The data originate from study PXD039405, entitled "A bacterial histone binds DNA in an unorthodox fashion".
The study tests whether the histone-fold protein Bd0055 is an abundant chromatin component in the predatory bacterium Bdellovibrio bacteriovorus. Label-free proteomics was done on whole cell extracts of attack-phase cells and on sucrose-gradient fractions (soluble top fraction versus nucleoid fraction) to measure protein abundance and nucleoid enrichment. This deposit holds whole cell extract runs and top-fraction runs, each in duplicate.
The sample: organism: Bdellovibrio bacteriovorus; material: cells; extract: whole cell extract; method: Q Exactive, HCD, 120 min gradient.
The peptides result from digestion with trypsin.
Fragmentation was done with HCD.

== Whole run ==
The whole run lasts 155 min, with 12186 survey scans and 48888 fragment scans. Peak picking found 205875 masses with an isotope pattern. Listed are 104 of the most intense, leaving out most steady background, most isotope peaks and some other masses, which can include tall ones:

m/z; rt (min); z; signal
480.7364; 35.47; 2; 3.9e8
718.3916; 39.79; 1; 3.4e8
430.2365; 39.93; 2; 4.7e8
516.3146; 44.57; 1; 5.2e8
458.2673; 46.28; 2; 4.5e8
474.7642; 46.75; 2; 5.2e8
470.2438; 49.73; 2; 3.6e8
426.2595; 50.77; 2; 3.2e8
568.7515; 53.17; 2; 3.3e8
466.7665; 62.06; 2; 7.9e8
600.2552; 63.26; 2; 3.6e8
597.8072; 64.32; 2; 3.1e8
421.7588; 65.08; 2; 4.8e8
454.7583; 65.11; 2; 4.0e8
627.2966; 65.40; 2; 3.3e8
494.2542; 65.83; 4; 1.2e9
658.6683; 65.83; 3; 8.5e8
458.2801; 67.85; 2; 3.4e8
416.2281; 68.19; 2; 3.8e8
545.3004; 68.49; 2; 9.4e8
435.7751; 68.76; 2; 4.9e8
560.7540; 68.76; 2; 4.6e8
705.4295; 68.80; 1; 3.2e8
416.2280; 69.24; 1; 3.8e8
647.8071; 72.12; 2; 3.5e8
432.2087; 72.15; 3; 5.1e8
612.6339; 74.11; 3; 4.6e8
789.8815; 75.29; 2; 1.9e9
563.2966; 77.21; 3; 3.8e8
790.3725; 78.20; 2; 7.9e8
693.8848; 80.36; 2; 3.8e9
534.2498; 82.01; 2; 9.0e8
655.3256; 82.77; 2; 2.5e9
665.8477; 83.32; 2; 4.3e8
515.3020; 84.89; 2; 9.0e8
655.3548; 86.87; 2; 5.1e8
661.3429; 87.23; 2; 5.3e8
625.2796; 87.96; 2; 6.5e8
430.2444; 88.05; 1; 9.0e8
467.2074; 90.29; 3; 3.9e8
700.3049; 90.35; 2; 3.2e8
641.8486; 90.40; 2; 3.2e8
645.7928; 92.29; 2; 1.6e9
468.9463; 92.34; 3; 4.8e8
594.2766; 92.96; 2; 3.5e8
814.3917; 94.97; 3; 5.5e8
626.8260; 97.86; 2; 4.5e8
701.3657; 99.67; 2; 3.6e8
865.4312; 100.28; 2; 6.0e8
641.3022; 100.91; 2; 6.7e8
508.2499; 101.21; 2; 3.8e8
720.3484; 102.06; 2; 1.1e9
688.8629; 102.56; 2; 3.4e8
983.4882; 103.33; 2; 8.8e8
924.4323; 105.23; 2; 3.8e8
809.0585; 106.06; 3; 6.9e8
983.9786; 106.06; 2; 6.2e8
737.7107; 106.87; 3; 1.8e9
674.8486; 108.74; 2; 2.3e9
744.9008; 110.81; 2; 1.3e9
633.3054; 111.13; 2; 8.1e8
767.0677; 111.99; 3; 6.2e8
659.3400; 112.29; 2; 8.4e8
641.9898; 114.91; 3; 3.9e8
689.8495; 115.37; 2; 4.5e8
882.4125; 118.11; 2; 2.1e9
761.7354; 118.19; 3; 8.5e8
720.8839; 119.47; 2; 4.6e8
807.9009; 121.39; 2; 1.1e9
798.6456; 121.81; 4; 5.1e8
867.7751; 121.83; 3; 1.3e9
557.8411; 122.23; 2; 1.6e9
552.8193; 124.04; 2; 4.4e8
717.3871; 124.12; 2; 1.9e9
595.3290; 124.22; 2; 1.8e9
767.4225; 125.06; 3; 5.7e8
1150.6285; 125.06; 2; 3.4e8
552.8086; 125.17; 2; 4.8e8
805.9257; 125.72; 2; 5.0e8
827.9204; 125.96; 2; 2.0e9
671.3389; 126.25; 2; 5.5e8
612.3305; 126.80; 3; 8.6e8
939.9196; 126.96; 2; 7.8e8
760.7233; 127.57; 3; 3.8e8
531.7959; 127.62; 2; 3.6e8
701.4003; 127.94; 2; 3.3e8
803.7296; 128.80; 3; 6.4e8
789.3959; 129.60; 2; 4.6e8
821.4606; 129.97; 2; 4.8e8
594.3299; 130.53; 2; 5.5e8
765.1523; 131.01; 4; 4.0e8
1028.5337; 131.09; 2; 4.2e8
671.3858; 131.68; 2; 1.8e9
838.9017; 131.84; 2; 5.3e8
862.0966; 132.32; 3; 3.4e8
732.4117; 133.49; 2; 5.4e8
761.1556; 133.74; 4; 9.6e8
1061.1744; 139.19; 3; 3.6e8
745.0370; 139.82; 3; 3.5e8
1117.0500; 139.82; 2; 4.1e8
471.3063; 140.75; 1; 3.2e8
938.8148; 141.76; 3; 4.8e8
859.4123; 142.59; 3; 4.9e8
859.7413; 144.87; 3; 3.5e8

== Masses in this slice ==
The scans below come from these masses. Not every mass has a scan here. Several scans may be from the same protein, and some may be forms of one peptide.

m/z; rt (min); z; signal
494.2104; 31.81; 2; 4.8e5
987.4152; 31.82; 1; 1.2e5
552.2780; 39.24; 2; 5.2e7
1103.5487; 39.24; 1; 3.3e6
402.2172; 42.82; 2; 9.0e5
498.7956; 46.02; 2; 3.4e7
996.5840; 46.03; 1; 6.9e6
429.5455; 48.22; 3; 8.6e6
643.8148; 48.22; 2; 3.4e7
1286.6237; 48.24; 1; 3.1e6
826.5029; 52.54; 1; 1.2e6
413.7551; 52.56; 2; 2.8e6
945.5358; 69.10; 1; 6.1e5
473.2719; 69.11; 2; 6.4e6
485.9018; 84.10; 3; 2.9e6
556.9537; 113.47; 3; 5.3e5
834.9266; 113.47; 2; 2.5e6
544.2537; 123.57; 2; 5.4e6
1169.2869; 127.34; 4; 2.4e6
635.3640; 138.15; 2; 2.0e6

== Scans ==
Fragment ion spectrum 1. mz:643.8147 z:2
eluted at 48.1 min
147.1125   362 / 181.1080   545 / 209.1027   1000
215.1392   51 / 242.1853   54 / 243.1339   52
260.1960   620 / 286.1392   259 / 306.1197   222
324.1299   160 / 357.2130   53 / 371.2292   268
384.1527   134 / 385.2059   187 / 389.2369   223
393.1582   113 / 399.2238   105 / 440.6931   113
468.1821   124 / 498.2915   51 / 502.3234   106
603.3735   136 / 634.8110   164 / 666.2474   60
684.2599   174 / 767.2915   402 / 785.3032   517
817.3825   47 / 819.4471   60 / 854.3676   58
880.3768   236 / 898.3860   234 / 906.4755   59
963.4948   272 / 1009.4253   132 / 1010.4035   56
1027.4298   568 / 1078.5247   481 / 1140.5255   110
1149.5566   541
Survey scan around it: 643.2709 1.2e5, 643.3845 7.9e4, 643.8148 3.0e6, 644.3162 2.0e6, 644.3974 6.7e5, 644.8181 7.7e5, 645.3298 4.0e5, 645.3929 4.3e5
Fragment annotation: 147.1125 -> y1 +K, 260.1960 -> y2 +L, 389.2369 -> y3 +E, 502.3234 -> y4 +I, 603.3735 -> y5 +T, 819.4471 -> y7 +SE, 906.4755 -> y8 +S, 963.4948 -> y9 +G, 1078.5247 -> y10 +D, 1149.5566 -> y11 +A, 209.1027 -> b2 +HA, 324.1299 -> b3 +D, 468.1821 -> b5 +GS, 684.2599 -> b7 +SE, 785.3032 -> b8 +T, 393.1582 -> b8^2+, 898.3860 -> b9 +I, 1027.4298 -> b10 +E, 1140.5255 -> b11 +L, 242.1853 -> y2-H2O, 371.2292 -> y3-H2O, 306.1197 -> b3-H2O, 666.2474 -> b7-H2O, 767.2915 -> b8-H2O, 384.1527 -> b8-H2O^2+, 880.3768 -> b9-H2O, 440.6931 -> b9-H2O^2+, 1009.4253 -> b10-H2O, 181.1080 -> a2, 634.8110 -> precursor-H2O^2+, 215.1392 -> TI internal, 243.1339 -> IE internal
Top hit: HADGSSETIELK
P(correct): 99%
From: Aconitate hydratase A (leuC, Q6MJJ3)

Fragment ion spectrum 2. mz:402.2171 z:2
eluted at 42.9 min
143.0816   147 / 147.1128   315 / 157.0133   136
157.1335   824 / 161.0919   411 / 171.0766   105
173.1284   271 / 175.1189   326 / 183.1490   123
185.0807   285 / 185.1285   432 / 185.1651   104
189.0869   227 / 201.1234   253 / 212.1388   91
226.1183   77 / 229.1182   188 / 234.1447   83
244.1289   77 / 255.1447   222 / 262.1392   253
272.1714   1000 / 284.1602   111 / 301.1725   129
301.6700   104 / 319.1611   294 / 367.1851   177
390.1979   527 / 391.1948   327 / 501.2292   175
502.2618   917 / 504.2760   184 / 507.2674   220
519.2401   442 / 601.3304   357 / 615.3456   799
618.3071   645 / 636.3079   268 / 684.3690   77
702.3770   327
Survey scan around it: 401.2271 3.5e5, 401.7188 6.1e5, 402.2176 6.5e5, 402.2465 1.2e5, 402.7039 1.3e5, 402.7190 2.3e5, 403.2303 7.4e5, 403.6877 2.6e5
Fragment annotation: 175.1189 -> y1 +R, 272.1714 -> y2 +P, 502.2618 -> y4 +TE, 615.3456 -> y5 +L, 702.3770 -> y6 +S, 189.0869 -> b2 +TS, 255.1447 -> y2-NH3, 684.3690 -> y6-H2O, 171.0766 -> b2-H2O, 284.1602 -> b3-H2O, 161.0919 -> a2
Top hit: TSLTEPR
P(correct): 98%
From: FecR protein domain-containing protein (Bd3031, Q6MIW4)

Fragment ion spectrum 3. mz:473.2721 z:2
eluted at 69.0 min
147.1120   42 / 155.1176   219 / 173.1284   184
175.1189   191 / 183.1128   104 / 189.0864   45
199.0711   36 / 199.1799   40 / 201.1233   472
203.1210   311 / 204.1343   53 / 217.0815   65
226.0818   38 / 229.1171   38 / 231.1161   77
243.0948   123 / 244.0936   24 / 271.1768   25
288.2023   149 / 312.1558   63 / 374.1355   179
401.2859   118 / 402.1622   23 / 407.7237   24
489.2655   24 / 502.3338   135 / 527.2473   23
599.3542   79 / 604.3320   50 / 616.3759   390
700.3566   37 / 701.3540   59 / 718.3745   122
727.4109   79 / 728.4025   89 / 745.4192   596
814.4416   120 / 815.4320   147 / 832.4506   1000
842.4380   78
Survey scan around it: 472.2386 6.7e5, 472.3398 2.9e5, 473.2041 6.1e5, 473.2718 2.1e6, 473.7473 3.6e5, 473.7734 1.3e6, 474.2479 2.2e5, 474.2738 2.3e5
Fragment annotation: 175.1189 -> y1 +R, 288.2023 -> y2 +L, 401.2859 -> y3 +L, 502.3338 -> y4 +T, 616.3759 -> y5 +N, 745.4192 -> y6 +E, 832.4506 -> y7 +S, 201.1233 -> b2 +LS, 271.1768 -> y2-NH3, 599.3542 -> y5-NH3, 727.4109 -> y6-H2O, 814.4416 -> y7-H2O, 815.4320 -> y7-NH3, 407.7237 -> y7-H2O^2+, 183.1128 -> b2-H2O, 312.1558 -> b3-H2O, 527.2473 -> b5-H2O, 173.1284 -> a2, 189.0864 -> SE-CO internal, 199.0711 -> SE-H2O internal, 217.0815 -> SE internal, 226.0818 -> EN-H2O internal, 244.0936 -> EN internal
Top hit: LSENTLLR
P(correct): 99%
From: FecR protein domain-containing protein (Bd3031, Q6MIW4)

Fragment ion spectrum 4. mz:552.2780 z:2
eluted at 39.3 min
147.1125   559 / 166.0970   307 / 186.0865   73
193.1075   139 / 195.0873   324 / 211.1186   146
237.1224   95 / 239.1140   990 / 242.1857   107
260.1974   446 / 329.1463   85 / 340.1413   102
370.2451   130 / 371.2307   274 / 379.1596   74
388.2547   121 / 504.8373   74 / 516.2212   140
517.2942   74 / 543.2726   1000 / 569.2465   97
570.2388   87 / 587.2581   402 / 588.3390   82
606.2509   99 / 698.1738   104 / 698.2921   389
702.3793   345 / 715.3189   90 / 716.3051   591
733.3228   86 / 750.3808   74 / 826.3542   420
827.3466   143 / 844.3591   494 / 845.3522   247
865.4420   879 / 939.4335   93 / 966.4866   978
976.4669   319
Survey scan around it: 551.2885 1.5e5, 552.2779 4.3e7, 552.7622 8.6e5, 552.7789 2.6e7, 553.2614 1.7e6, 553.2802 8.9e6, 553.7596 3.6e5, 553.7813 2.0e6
Fragment annotation: 147.1125 -> y1 +K, 260.1974 -> y2 +L, 388.2547 -> y3 +Q, 517.2942 -> y4 +E, 588.3390 -> y5 +A, 702.3793 -> y6 +N, 865.4420 -> y7 +Y, 966.4866 -> y8 +T, 239.1140 -> b2 +HT, 516.2212 -> b4 +YN, 587.2581 -> b5 +A, 716.3051 -> b6 +E, 844.3591 -> b7 +Q, 242.1857 -> y2-H2O, 370.2451 -> y3-H2O, 371.2307 -> y3-NH3, 569.2465 -> b5-H2O, 698.2921 -> b6-H2O, 826.3542 -> b7-H2O, 939.4335 -> b8-H2O, 211.1186 -> a2, 543.2726 -> precursor-H2O^2+, 186.0865 -> NA internal, 329.1463 -> AEQ internal, 379.1596 -> TYN internal
Top hit: HTYNAEQLK
P(correct): 99%
From: Aconitate hydratase A (leuC, Q6MJJ3)

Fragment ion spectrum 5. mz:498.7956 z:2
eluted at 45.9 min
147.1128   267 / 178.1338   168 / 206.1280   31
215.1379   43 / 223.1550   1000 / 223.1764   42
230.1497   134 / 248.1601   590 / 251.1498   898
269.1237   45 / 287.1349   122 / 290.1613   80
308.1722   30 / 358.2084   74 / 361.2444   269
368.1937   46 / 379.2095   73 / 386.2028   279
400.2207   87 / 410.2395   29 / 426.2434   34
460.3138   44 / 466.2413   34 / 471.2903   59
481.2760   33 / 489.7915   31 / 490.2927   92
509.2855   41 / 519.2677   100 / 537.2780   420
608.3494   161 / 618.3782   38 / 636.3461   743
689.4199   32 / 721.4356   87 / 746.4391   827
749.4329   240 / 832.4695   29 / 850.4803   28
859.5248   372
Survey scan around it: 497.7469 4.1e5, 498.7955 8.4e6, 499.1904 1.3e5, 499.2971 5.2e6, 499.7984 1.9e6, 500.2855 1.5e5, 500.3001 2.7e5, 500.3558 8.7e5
Fragment annotation: 147.1128 -> y1 +K, 248.1601 -> y2 +T, 361.2444 -> y3 +I, 460.3138 -> y4 +V, 618.3782 -> y6 +SA, 689.4199 -> y7 +A, 746.4391 -> y8 +G, 859.5248 -> y9 +L, 251.1498 -> b2 +HL, 308.1722 -> b3 +G, 379.2095 -> b4 +A, 466.2413 -> b5 +S, 537.2780 -> b6 +A, 636.3461 -> b7 +V, 749.4329 -> b8 +I, 850.4803 -> b9 +T, 230.1497 -> y2-H2O, 290.1613 -> b3-H2O, 519.2677 -> b6-H2O, 832.4695 -> b9-H2O, 223.1550 -> a2, 509.2855 -> a6, 608.3494 -> a7, 721.4356 -> a8, 489.7915 -> precursor-H2O^2+, 215.1379 -> IT internal, 287.1349 -> GASA internal
Top hit: HLGASAVITK
P(correct): 99%
From: Aconitate hydratase A (leuC, Q6MJJ3)

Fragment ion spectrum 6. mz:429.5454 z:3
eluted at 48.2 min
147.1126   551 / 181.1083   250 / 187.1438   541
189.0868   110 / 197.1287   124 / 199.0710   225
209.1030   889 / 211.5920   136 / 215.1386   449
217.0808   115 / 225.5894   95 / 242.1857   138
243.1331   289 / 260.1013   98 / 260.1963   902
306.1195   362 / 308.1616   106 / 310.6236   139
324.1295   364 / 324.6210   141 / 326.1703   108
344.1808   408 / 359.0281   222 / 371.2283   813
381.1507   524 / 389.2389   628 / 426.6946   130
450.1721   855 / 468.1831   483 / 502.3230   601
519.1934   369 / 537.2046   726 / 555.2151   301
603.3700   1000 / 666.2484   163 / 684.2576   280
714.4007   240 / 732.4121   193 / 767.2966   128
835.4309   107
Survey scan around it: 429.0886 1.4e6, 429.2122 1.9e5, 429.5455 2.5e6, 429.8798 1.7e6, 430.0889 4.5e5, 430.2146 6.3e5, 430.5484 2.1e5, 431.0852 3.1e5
Same neutral mass as scan 1, in a different charge state and at about the same time. Shared peaks include that scan's b3, b5, b7, y1, y2, y3, y4 and y5.
Fragment annotation: 147.1126 -> y1 +K, 260.1963 -> y2 +L, 389.2389 -> y3 +E, 502.3230 -> y4 +I, 603.3700 -> y5 +T, 732.4121 -> y6 +E, 209.1030 -> b2 +HA, 324.1295 -> b3 +D, 381.1507 -> b4 +G, 468.1831 -> b5 +S, 555.2151 -> b6 +S, 684.2576 -> b7 +E, 242.1857 -> y2-H2O, 371.2283 -> y3-H2O, 714.4007 -> y6-H2O, 306.1195 -> b3-H2O, 450.1721 -> b5-H2O, 225.5894 -> b5-H2O^2+, 537.2046 -> b6-H2O, 666.2484 -> b7-H2O, 767.2966 -> b8-H2O, 181.1083 -> a2, 187.1438 -> TI-CO internal, 189.0868 -> SE-CO internal, 197.1287 -> TI-H2O internal, 199.0710 -> SE-H2O internal, 215.1386 -> TI internal, 217.0808 -> SE internal, 243.1331 -> IE internal, 326.1703 -> ETI-H2O internal, 344.1808 -> ETI internal
Top hit: HADGSSETIELK
P(correct): 99%
From: Aconitate hydratase A (leuC, Q6MJJ3)

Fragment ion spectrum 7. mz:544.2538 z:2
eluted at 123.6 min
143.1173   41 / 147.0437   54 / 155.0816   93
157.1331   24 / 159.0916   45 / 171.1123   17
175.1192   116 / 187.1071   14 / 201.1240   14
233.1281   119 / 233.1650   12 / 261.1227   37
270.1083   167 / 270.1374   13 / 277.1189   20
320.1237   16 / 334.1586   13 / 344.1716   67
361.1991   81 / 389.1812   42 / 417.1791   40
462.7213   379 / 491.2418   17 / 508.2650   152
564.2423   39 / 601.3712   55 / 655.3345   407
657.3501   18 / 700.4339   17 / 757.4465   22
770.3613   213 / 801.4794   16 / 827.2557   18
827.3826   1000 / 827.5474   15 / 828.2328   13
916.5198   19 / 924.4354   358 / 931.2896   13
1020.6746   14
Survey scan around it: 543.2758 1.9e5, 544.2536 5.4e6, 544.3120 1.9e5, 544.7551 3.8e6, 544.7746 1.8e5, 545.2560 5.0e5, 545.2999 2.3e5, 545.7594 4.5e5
Fragment annotation: 175.1192 -> y1 +R, 361.1991 -> y2 +W, 508.2650 -> y3 +F, 655.3345 -> y4 +F, 770.3613 -> y5 +D, 827.3826 -> y6 +G, 924.4354 -> y7 +P, 462.7213 -> y7^2+, 261.1227 -> b2 +YP, 344.1716 -> y2-NH3, 491.2418 -> y3-NH3, 233.1281 -> a2, 155.0816 -> PG internal, 270.1083 -> PGD internal, 320.1237 -> GDF internal, 417.1791 -> PGDF internal, 564.2423 -> PGDFF internal, 159.0916 -> imm. W
Top hit: YPGDFFWR
P(correct): 99%
From: FecR protein domain-containing protein (Bd3031, Q6MIW4)

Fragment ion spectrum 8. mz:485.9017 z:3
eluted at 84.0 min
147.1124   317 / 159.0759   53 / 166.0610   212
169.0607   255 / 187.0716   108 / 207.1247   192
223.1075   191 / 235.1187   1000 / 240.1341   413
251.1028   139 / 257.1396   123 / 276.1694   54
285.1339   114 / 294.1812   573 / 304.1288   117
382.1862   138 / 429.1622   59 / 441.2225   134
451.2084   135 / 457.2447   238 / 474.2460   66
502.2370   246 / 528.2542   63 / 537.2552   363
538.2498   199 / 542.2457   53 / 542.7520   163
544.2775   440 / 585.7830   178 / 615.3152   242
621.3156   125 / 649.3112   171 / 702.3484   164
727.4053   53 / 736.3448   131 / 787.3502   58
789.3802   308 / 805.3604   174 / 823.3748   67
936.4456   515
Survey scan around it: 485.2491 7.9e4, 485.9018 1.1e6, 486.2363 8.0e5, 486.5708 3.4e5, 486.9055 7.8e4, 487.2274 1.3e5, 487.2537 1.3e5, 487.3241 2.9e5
Fragment annotation: 147.1124 -> y1 +K, 294.1812 -> y2 +F, 457.2447 -> y3 +Y, 544.2775 -> y4 +S, 615.3152 -> y5 +A, 702.3484 -> y6 +S, 789.3802 -> y7 +S, 936.4456 -> y8 +F, 537.2552 -> y9^2+ +H, 585.7830 -> y10^2+ +P, 187.0716 -> b2 +EG, 276.1694 -> y2-H2O, 528.2542 -> y9-H2O^2+, 169.0607 -> b2-H2O, 502.2370 -> b5-H2O, 649.3112 -> b6-H2O, 736.3448 -> b7-H2O, 823.3748 -> b8-H2O, 159.0759 -> a2, 207.1247 -> PH-CO internal, 223.1075 -> SY-CO internal, 235.1187 -> PH internal, 251.1028 -> SY internal, 257.1396 -> HF-CO internal, 285.1339 -> HF internal, 382.1862 -> PHF internal
Top hit: EGVPHFSSASYFK
P(correct): 99%
From: FecR protein domain-containing protein (Bd3031, Q6MIW4)

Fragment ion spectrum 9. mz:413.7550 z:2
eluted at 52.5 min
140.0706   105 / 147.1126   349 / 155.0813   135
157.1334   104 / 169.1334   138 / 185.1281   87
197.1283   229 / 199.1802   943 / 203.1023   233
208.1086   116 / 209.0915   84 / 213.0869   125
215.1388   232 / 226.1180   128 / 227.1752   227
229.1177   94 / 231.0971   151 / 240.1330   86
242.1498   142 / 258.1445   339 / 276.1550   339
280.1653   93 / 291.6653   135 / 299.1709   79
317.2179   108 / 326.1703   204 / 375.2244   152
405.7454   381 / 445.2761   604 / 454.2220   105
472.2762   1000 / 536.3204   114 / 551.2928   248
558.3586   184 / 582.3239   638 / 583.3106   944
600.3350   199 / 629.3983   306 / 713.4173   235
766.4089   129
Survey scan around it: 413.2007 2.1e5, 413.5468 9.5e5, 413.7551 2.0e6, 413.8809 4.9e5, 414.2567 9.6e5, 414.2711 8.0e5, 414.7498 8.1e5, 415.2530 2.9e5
Fragment annotation: 147.1126 -> y1 +K, 276.1550 -> y2 +E, 375.2244 -> y3 +V, 472.2762 -> y4 +P, 600.3350 -> y5 +Q, 713.4173 -> y6 +L, 227.1752 -> b2 +LL, 258.1445 -> y2-H2O, 582.3239 -> y5-H2O, 583.3106 -> y5-NH3, 291.6653 -> y5-H2O^2+, 199.1802 -> a2, 169.1334 -> PV-CO internal, 197.1283 -> PV internal, 226.1180 -> QP internal, 229.1177 -> VE internal, 242.1498 -> LQ internal, 326.1703 -> PVE internal
Top hit: LLQPVEK
P(correct): 99%
From: FecR protein domain-containing protein (Bd3031, Q6MIW4)

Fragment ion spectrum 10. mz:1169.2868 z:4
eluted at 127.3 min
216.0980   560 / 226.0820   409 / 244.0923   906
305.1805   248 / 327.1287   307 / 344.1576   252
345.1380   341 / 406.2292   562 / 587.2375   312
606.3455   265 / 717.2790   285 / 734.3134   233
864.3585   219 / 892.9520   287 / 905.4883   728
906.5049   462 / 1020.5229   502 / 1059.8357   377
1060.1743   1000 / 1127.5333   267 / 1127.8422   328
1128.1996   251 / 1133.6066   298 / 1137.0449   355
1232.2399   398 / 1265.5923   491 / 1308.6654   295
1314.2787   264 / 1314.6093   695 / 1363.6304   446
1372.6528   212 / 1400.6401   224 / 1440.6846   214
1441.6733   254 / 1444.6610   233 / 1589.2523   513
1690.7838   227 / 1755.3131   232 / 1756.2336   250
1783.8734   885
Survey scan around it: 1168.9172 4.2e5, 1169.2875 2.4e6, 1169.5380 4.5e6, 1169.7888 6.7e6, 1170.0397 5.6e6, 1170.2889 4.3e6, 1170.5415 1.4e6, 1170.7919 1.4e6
Fragment annotation: 305.1805 -> y3 +GTK, 406.2292 -> y4 +T, 606.3455 -> y6 +TV, 905.4883 -> y9 +GEL, 1020.5229 -> y10 +D, 1133.6066 -> y11 +I, 1783.8734 -> y16, 1440.6846 -> y25^2+, 1589.2523 -> y28^2+ +PAE, 1059.8357 -> y28^3+, 1232.2399 -> y32^3+, 1314.2787 -> y34^3+ +FV, 244.0923 -> b2 +NE, 345.1380 -> b3 +T, 587.2375 -> b5 +NQ, 734.3134 -> b6 +F, 1127.5333 -> y20-H2O^2+, 1363.6304 -> y24-NH3^2+, 226.0820 -> b2-H2O, 327.1287 -> b3-H2O, 717.2790 -> b6-NH3, 864.3585 -> b7-NH3, 216.0980 -> a2, 344.1576 -> TNQ internal, 1060.1743 -> y28^3+ iso1, 1314.6093 -> y34^3+ iso1
Top hit: NETNQFFVWESDPAEHQTLEYSTHPDFYQIDGELTVTGTK
P(correct): 90%
From: FecR protein domain-containing protein (Bd3031, Q6MIW4)

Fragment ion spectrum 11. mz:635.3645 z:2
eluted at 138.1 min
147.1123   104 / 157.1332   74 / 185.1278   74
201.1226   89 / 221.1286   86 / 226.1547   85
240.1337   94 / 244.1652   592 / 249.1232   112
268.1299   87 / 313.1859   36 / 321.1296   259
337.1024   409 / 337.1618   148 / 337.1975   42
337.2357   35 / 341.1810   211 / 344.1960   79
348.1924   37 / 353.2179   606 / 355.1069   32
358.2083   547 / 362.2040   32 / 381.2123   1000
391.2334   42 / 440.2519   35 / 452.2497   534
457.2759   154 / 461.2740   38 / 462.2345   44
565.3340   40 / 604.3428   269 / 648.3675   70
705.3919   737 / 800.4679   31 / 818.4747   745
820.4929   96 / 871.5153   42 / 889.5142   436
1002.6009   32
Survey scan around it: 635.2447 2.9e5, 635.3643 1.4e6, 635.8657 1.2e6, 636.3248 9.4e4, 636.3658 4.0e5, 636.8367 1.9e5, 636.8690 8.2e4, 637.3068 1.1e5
Fragment annotation: 147.1123 -> y1 +K, 244.1652 -> y2 +P, 358.2083 -> y3 +N, 457.2759 -> y4 +V, 604.3428 -> y5 +F, 705.3919 -> y6 +T, 818.4747 -> y7 +L, 889.5142 -> y8 +A, 1002.6009 -> y9 +L, 268.1299 -> b3 +[Gln->pyro-Glu]-QGV, 381.2123 -> b4 +L, 452.2497 -> b5 +A, 565.3340 -> b6 +L, 226.1547 -> y2-H2O, 341.1810 -> y3-NH3, 440.2519 -> y4-NH3, 344.1960 -> y6-H2O^2+, 800.4679 -> y7-H2O, 648.3675 -> b7-H2O, 240.1337 -> a3, 353.2179 -> a4, 157.1332 -> LA-CO internal, 185.1278 -> LA internal, 221.1286 -> TF-CO internal, 249.1232 -> TF internal, 348.1924 -> TFV internal, 362.2040 -> LTF internal, 461.2740 -> LTFV internal, 462.2345 -> TFVN internal
Top hit: [Gln->pyro-Glu]-QGVLALTFVNPK
P(correct): 99%
From: Aconitate hydratase A (leuC, Q6MJJ3)

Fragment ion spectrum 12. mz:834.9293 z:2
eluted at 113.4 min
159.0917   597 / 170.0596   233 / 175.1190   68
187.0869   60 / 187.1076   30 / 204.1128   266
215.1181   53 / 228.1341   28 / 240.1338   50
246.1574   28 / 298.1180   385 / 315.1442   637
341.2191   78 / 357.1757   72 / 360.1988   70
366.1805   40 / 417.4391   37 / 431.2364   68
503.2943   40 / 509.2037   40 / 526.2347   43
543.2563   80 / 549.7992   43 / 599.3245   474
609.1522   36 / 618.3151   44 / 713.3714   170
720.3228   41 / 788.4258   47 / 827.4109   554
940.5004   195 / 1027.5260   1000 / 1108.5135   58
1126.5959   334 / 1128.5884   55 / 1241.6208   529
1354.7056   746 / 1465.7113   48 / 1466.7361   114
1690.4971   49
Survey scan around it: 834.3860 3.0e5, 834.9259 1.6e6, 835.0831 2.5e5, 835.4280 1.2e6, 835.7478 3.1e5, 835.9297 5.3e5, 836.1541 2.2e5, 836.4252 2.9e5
Fragment annotation: 175.1190 -> y1 +R, 246.1574 -> y2 +A, 360.1988 -> y3 +N, 431.2364 -> y4 +A, 599.3245 -> y6 +PA, 713.3714 -> y7 +N, 827.4109 -> y8 +N, 940.5004 -> y9 +I, 1027.5260 -> y10 +S, 1126.5959 -> y11 +V, 1241.6208 -> y12 +D, 1354.7056 -> y13 +L, 315.1442 -> b2 +WQ, 543.2563 -> b4 +LD, 298.1180 -> b2-NH3, 526.2347 -> b4-NH3, 187.1076 -> VS internal, 228.1341 -> IN internal, 240.1338 -> PAA internal, 357.1757 -> QLD internal, 159.0917 -> imm. W
Top hit: WQLDVSINNPAANAR
P(correct): 99%
From: FecR protein domain-containing protein (Bd3031, Q6MIW4)

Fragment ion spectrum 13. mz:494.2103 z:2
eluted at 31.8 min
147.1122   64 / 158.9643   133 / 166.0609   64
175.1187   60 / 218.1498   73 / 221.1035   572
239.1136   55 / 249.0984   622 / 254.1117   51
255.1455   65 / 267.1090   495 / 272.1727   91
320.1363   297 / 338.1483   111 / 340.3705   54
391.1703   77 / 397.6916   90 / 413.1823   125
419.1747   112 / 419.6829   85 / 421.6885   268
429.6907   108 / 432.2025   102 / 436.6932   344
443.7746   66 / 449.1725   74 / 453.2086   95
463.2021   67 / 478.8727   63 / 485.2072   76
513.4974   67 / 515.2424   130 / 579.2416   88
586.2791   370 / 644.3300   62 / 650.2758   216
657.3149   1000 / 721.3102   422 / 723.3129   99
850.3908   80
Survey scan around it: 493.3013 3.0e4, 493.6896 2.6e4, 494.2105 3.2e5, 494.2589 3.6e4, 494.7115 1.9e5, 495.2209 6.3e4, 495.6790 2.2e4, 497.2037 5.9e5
Fragment annotation: 175.1187 -> y1 +R, 272.1727 -> y2 +P, 432.2025 -> y3 +C[Carbamidomethyl], 579.2416 -> y4 +M[Oxidation], 650.2758 -> y5 +A, 721.3102 -> y6 +A, 429.6907 -> y7^2+ +H, 267.1090 -> b2 +EH, 338.1483 -> b3 +A, 255.1455 -> y2-NH3, 515.2424 -> y4-CH4SO, 586.2791 -> y5-CH4SO, 657.3149 -> y6-CH4SO, 397.6916 -> y7-CH4SO^2+, 249.0984 -> b2-H2O, 320.1363 -> b3-H2O, 391.1703 -> b4-H2O, 239.1136 -> a2, 485.2072 -> precursor-H2O^2+
Top hit: EHAAM[Oxidation]C[Carbamidomethyl]PR
P(correct): 99%
From: Aconitate hydratase A (leuC, Q6MJJ3)

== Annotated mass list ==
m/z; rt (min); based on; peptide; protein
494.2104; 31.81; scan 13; EHAAM[Oxidation]C[Carbamidomethyl]PR; leuC
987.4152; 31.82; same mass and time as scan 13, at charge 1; EHAAM[Oxidation]C[Carbamidomethyl]PR; leuC
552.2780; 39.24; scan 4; HTYNAEQLK; leuC
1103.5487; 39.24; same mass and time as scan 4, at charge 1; HTYNAEQLK; leuC
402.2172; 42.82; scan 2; TSLTEPR; FecR protein domain-containing protein (Q6MIW4)
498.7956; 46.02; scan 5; HLGASAVITK; leuC
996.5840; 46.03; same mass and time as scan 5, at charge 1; HLGASAVITK; leuC
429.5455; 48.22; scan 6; HADGSSETIELK; leuC
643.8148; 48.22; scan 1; HADGSSETIELK; leuC
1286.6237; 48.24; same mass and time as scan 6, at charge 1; HADGSSETIELK; leuC
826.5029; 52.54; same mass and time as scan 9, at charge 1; LLQPVEK; FecR protein domain-containing protein (Q6MIW4)
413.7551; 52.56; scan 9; LLQPVEK; FecR protein domain-containing protein (Q6MIW4)
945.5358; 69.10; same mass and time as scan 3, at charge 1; LSENTLLR; FecR protein domain-containing protein (Q6MIW4)
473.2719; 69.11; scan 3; LSENTLLR; FecR protein domain-containing protein (Q6MIW4)
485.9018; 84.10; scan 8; EGVPHFSSASYFK; FecR protein domain-containing protein (Q6MIW4)
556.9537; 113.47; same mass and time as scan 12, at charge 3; WQLDVSINNPAANAR; FecR protein domain-containing protein (Q6MIW4)
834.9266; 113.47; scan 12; WQLDVSINNPAANAR; FecR protein domain-containing protein (Q6MIW4)
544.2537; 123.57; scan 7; YPGDFFWR; FecR protein domain-containing protein (Q6MIW4)
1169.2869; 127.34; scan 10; NETNQFFVWESDPAEHQTLEYSTHPDFYQIDGELTVTGTK; FecR protein domain-containing protein (Q6MIW4)
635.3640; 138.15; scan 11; [Gln->pyro-Glu]-QGVLALTFVNPK; leuC

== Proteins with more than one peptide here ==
- Scans 1, 4, 5, 6, 11 and 13: 5 peptides of Aconitate hydratase A (leuC, Q6MJJ3). These scans cover residues 646-663, 676-687 and 718-738 of its 752 residues.
- Scans 2, 3, 7, 8, 9, 10 and 12: 7 peptides of FecR protein domain-containing protein (Bd3031, Q6MIW4). These scans cover residues 55-62, 96-103, 226-232, 238-277, 299-311, 318-324 and 333-347 of its 1000 residues.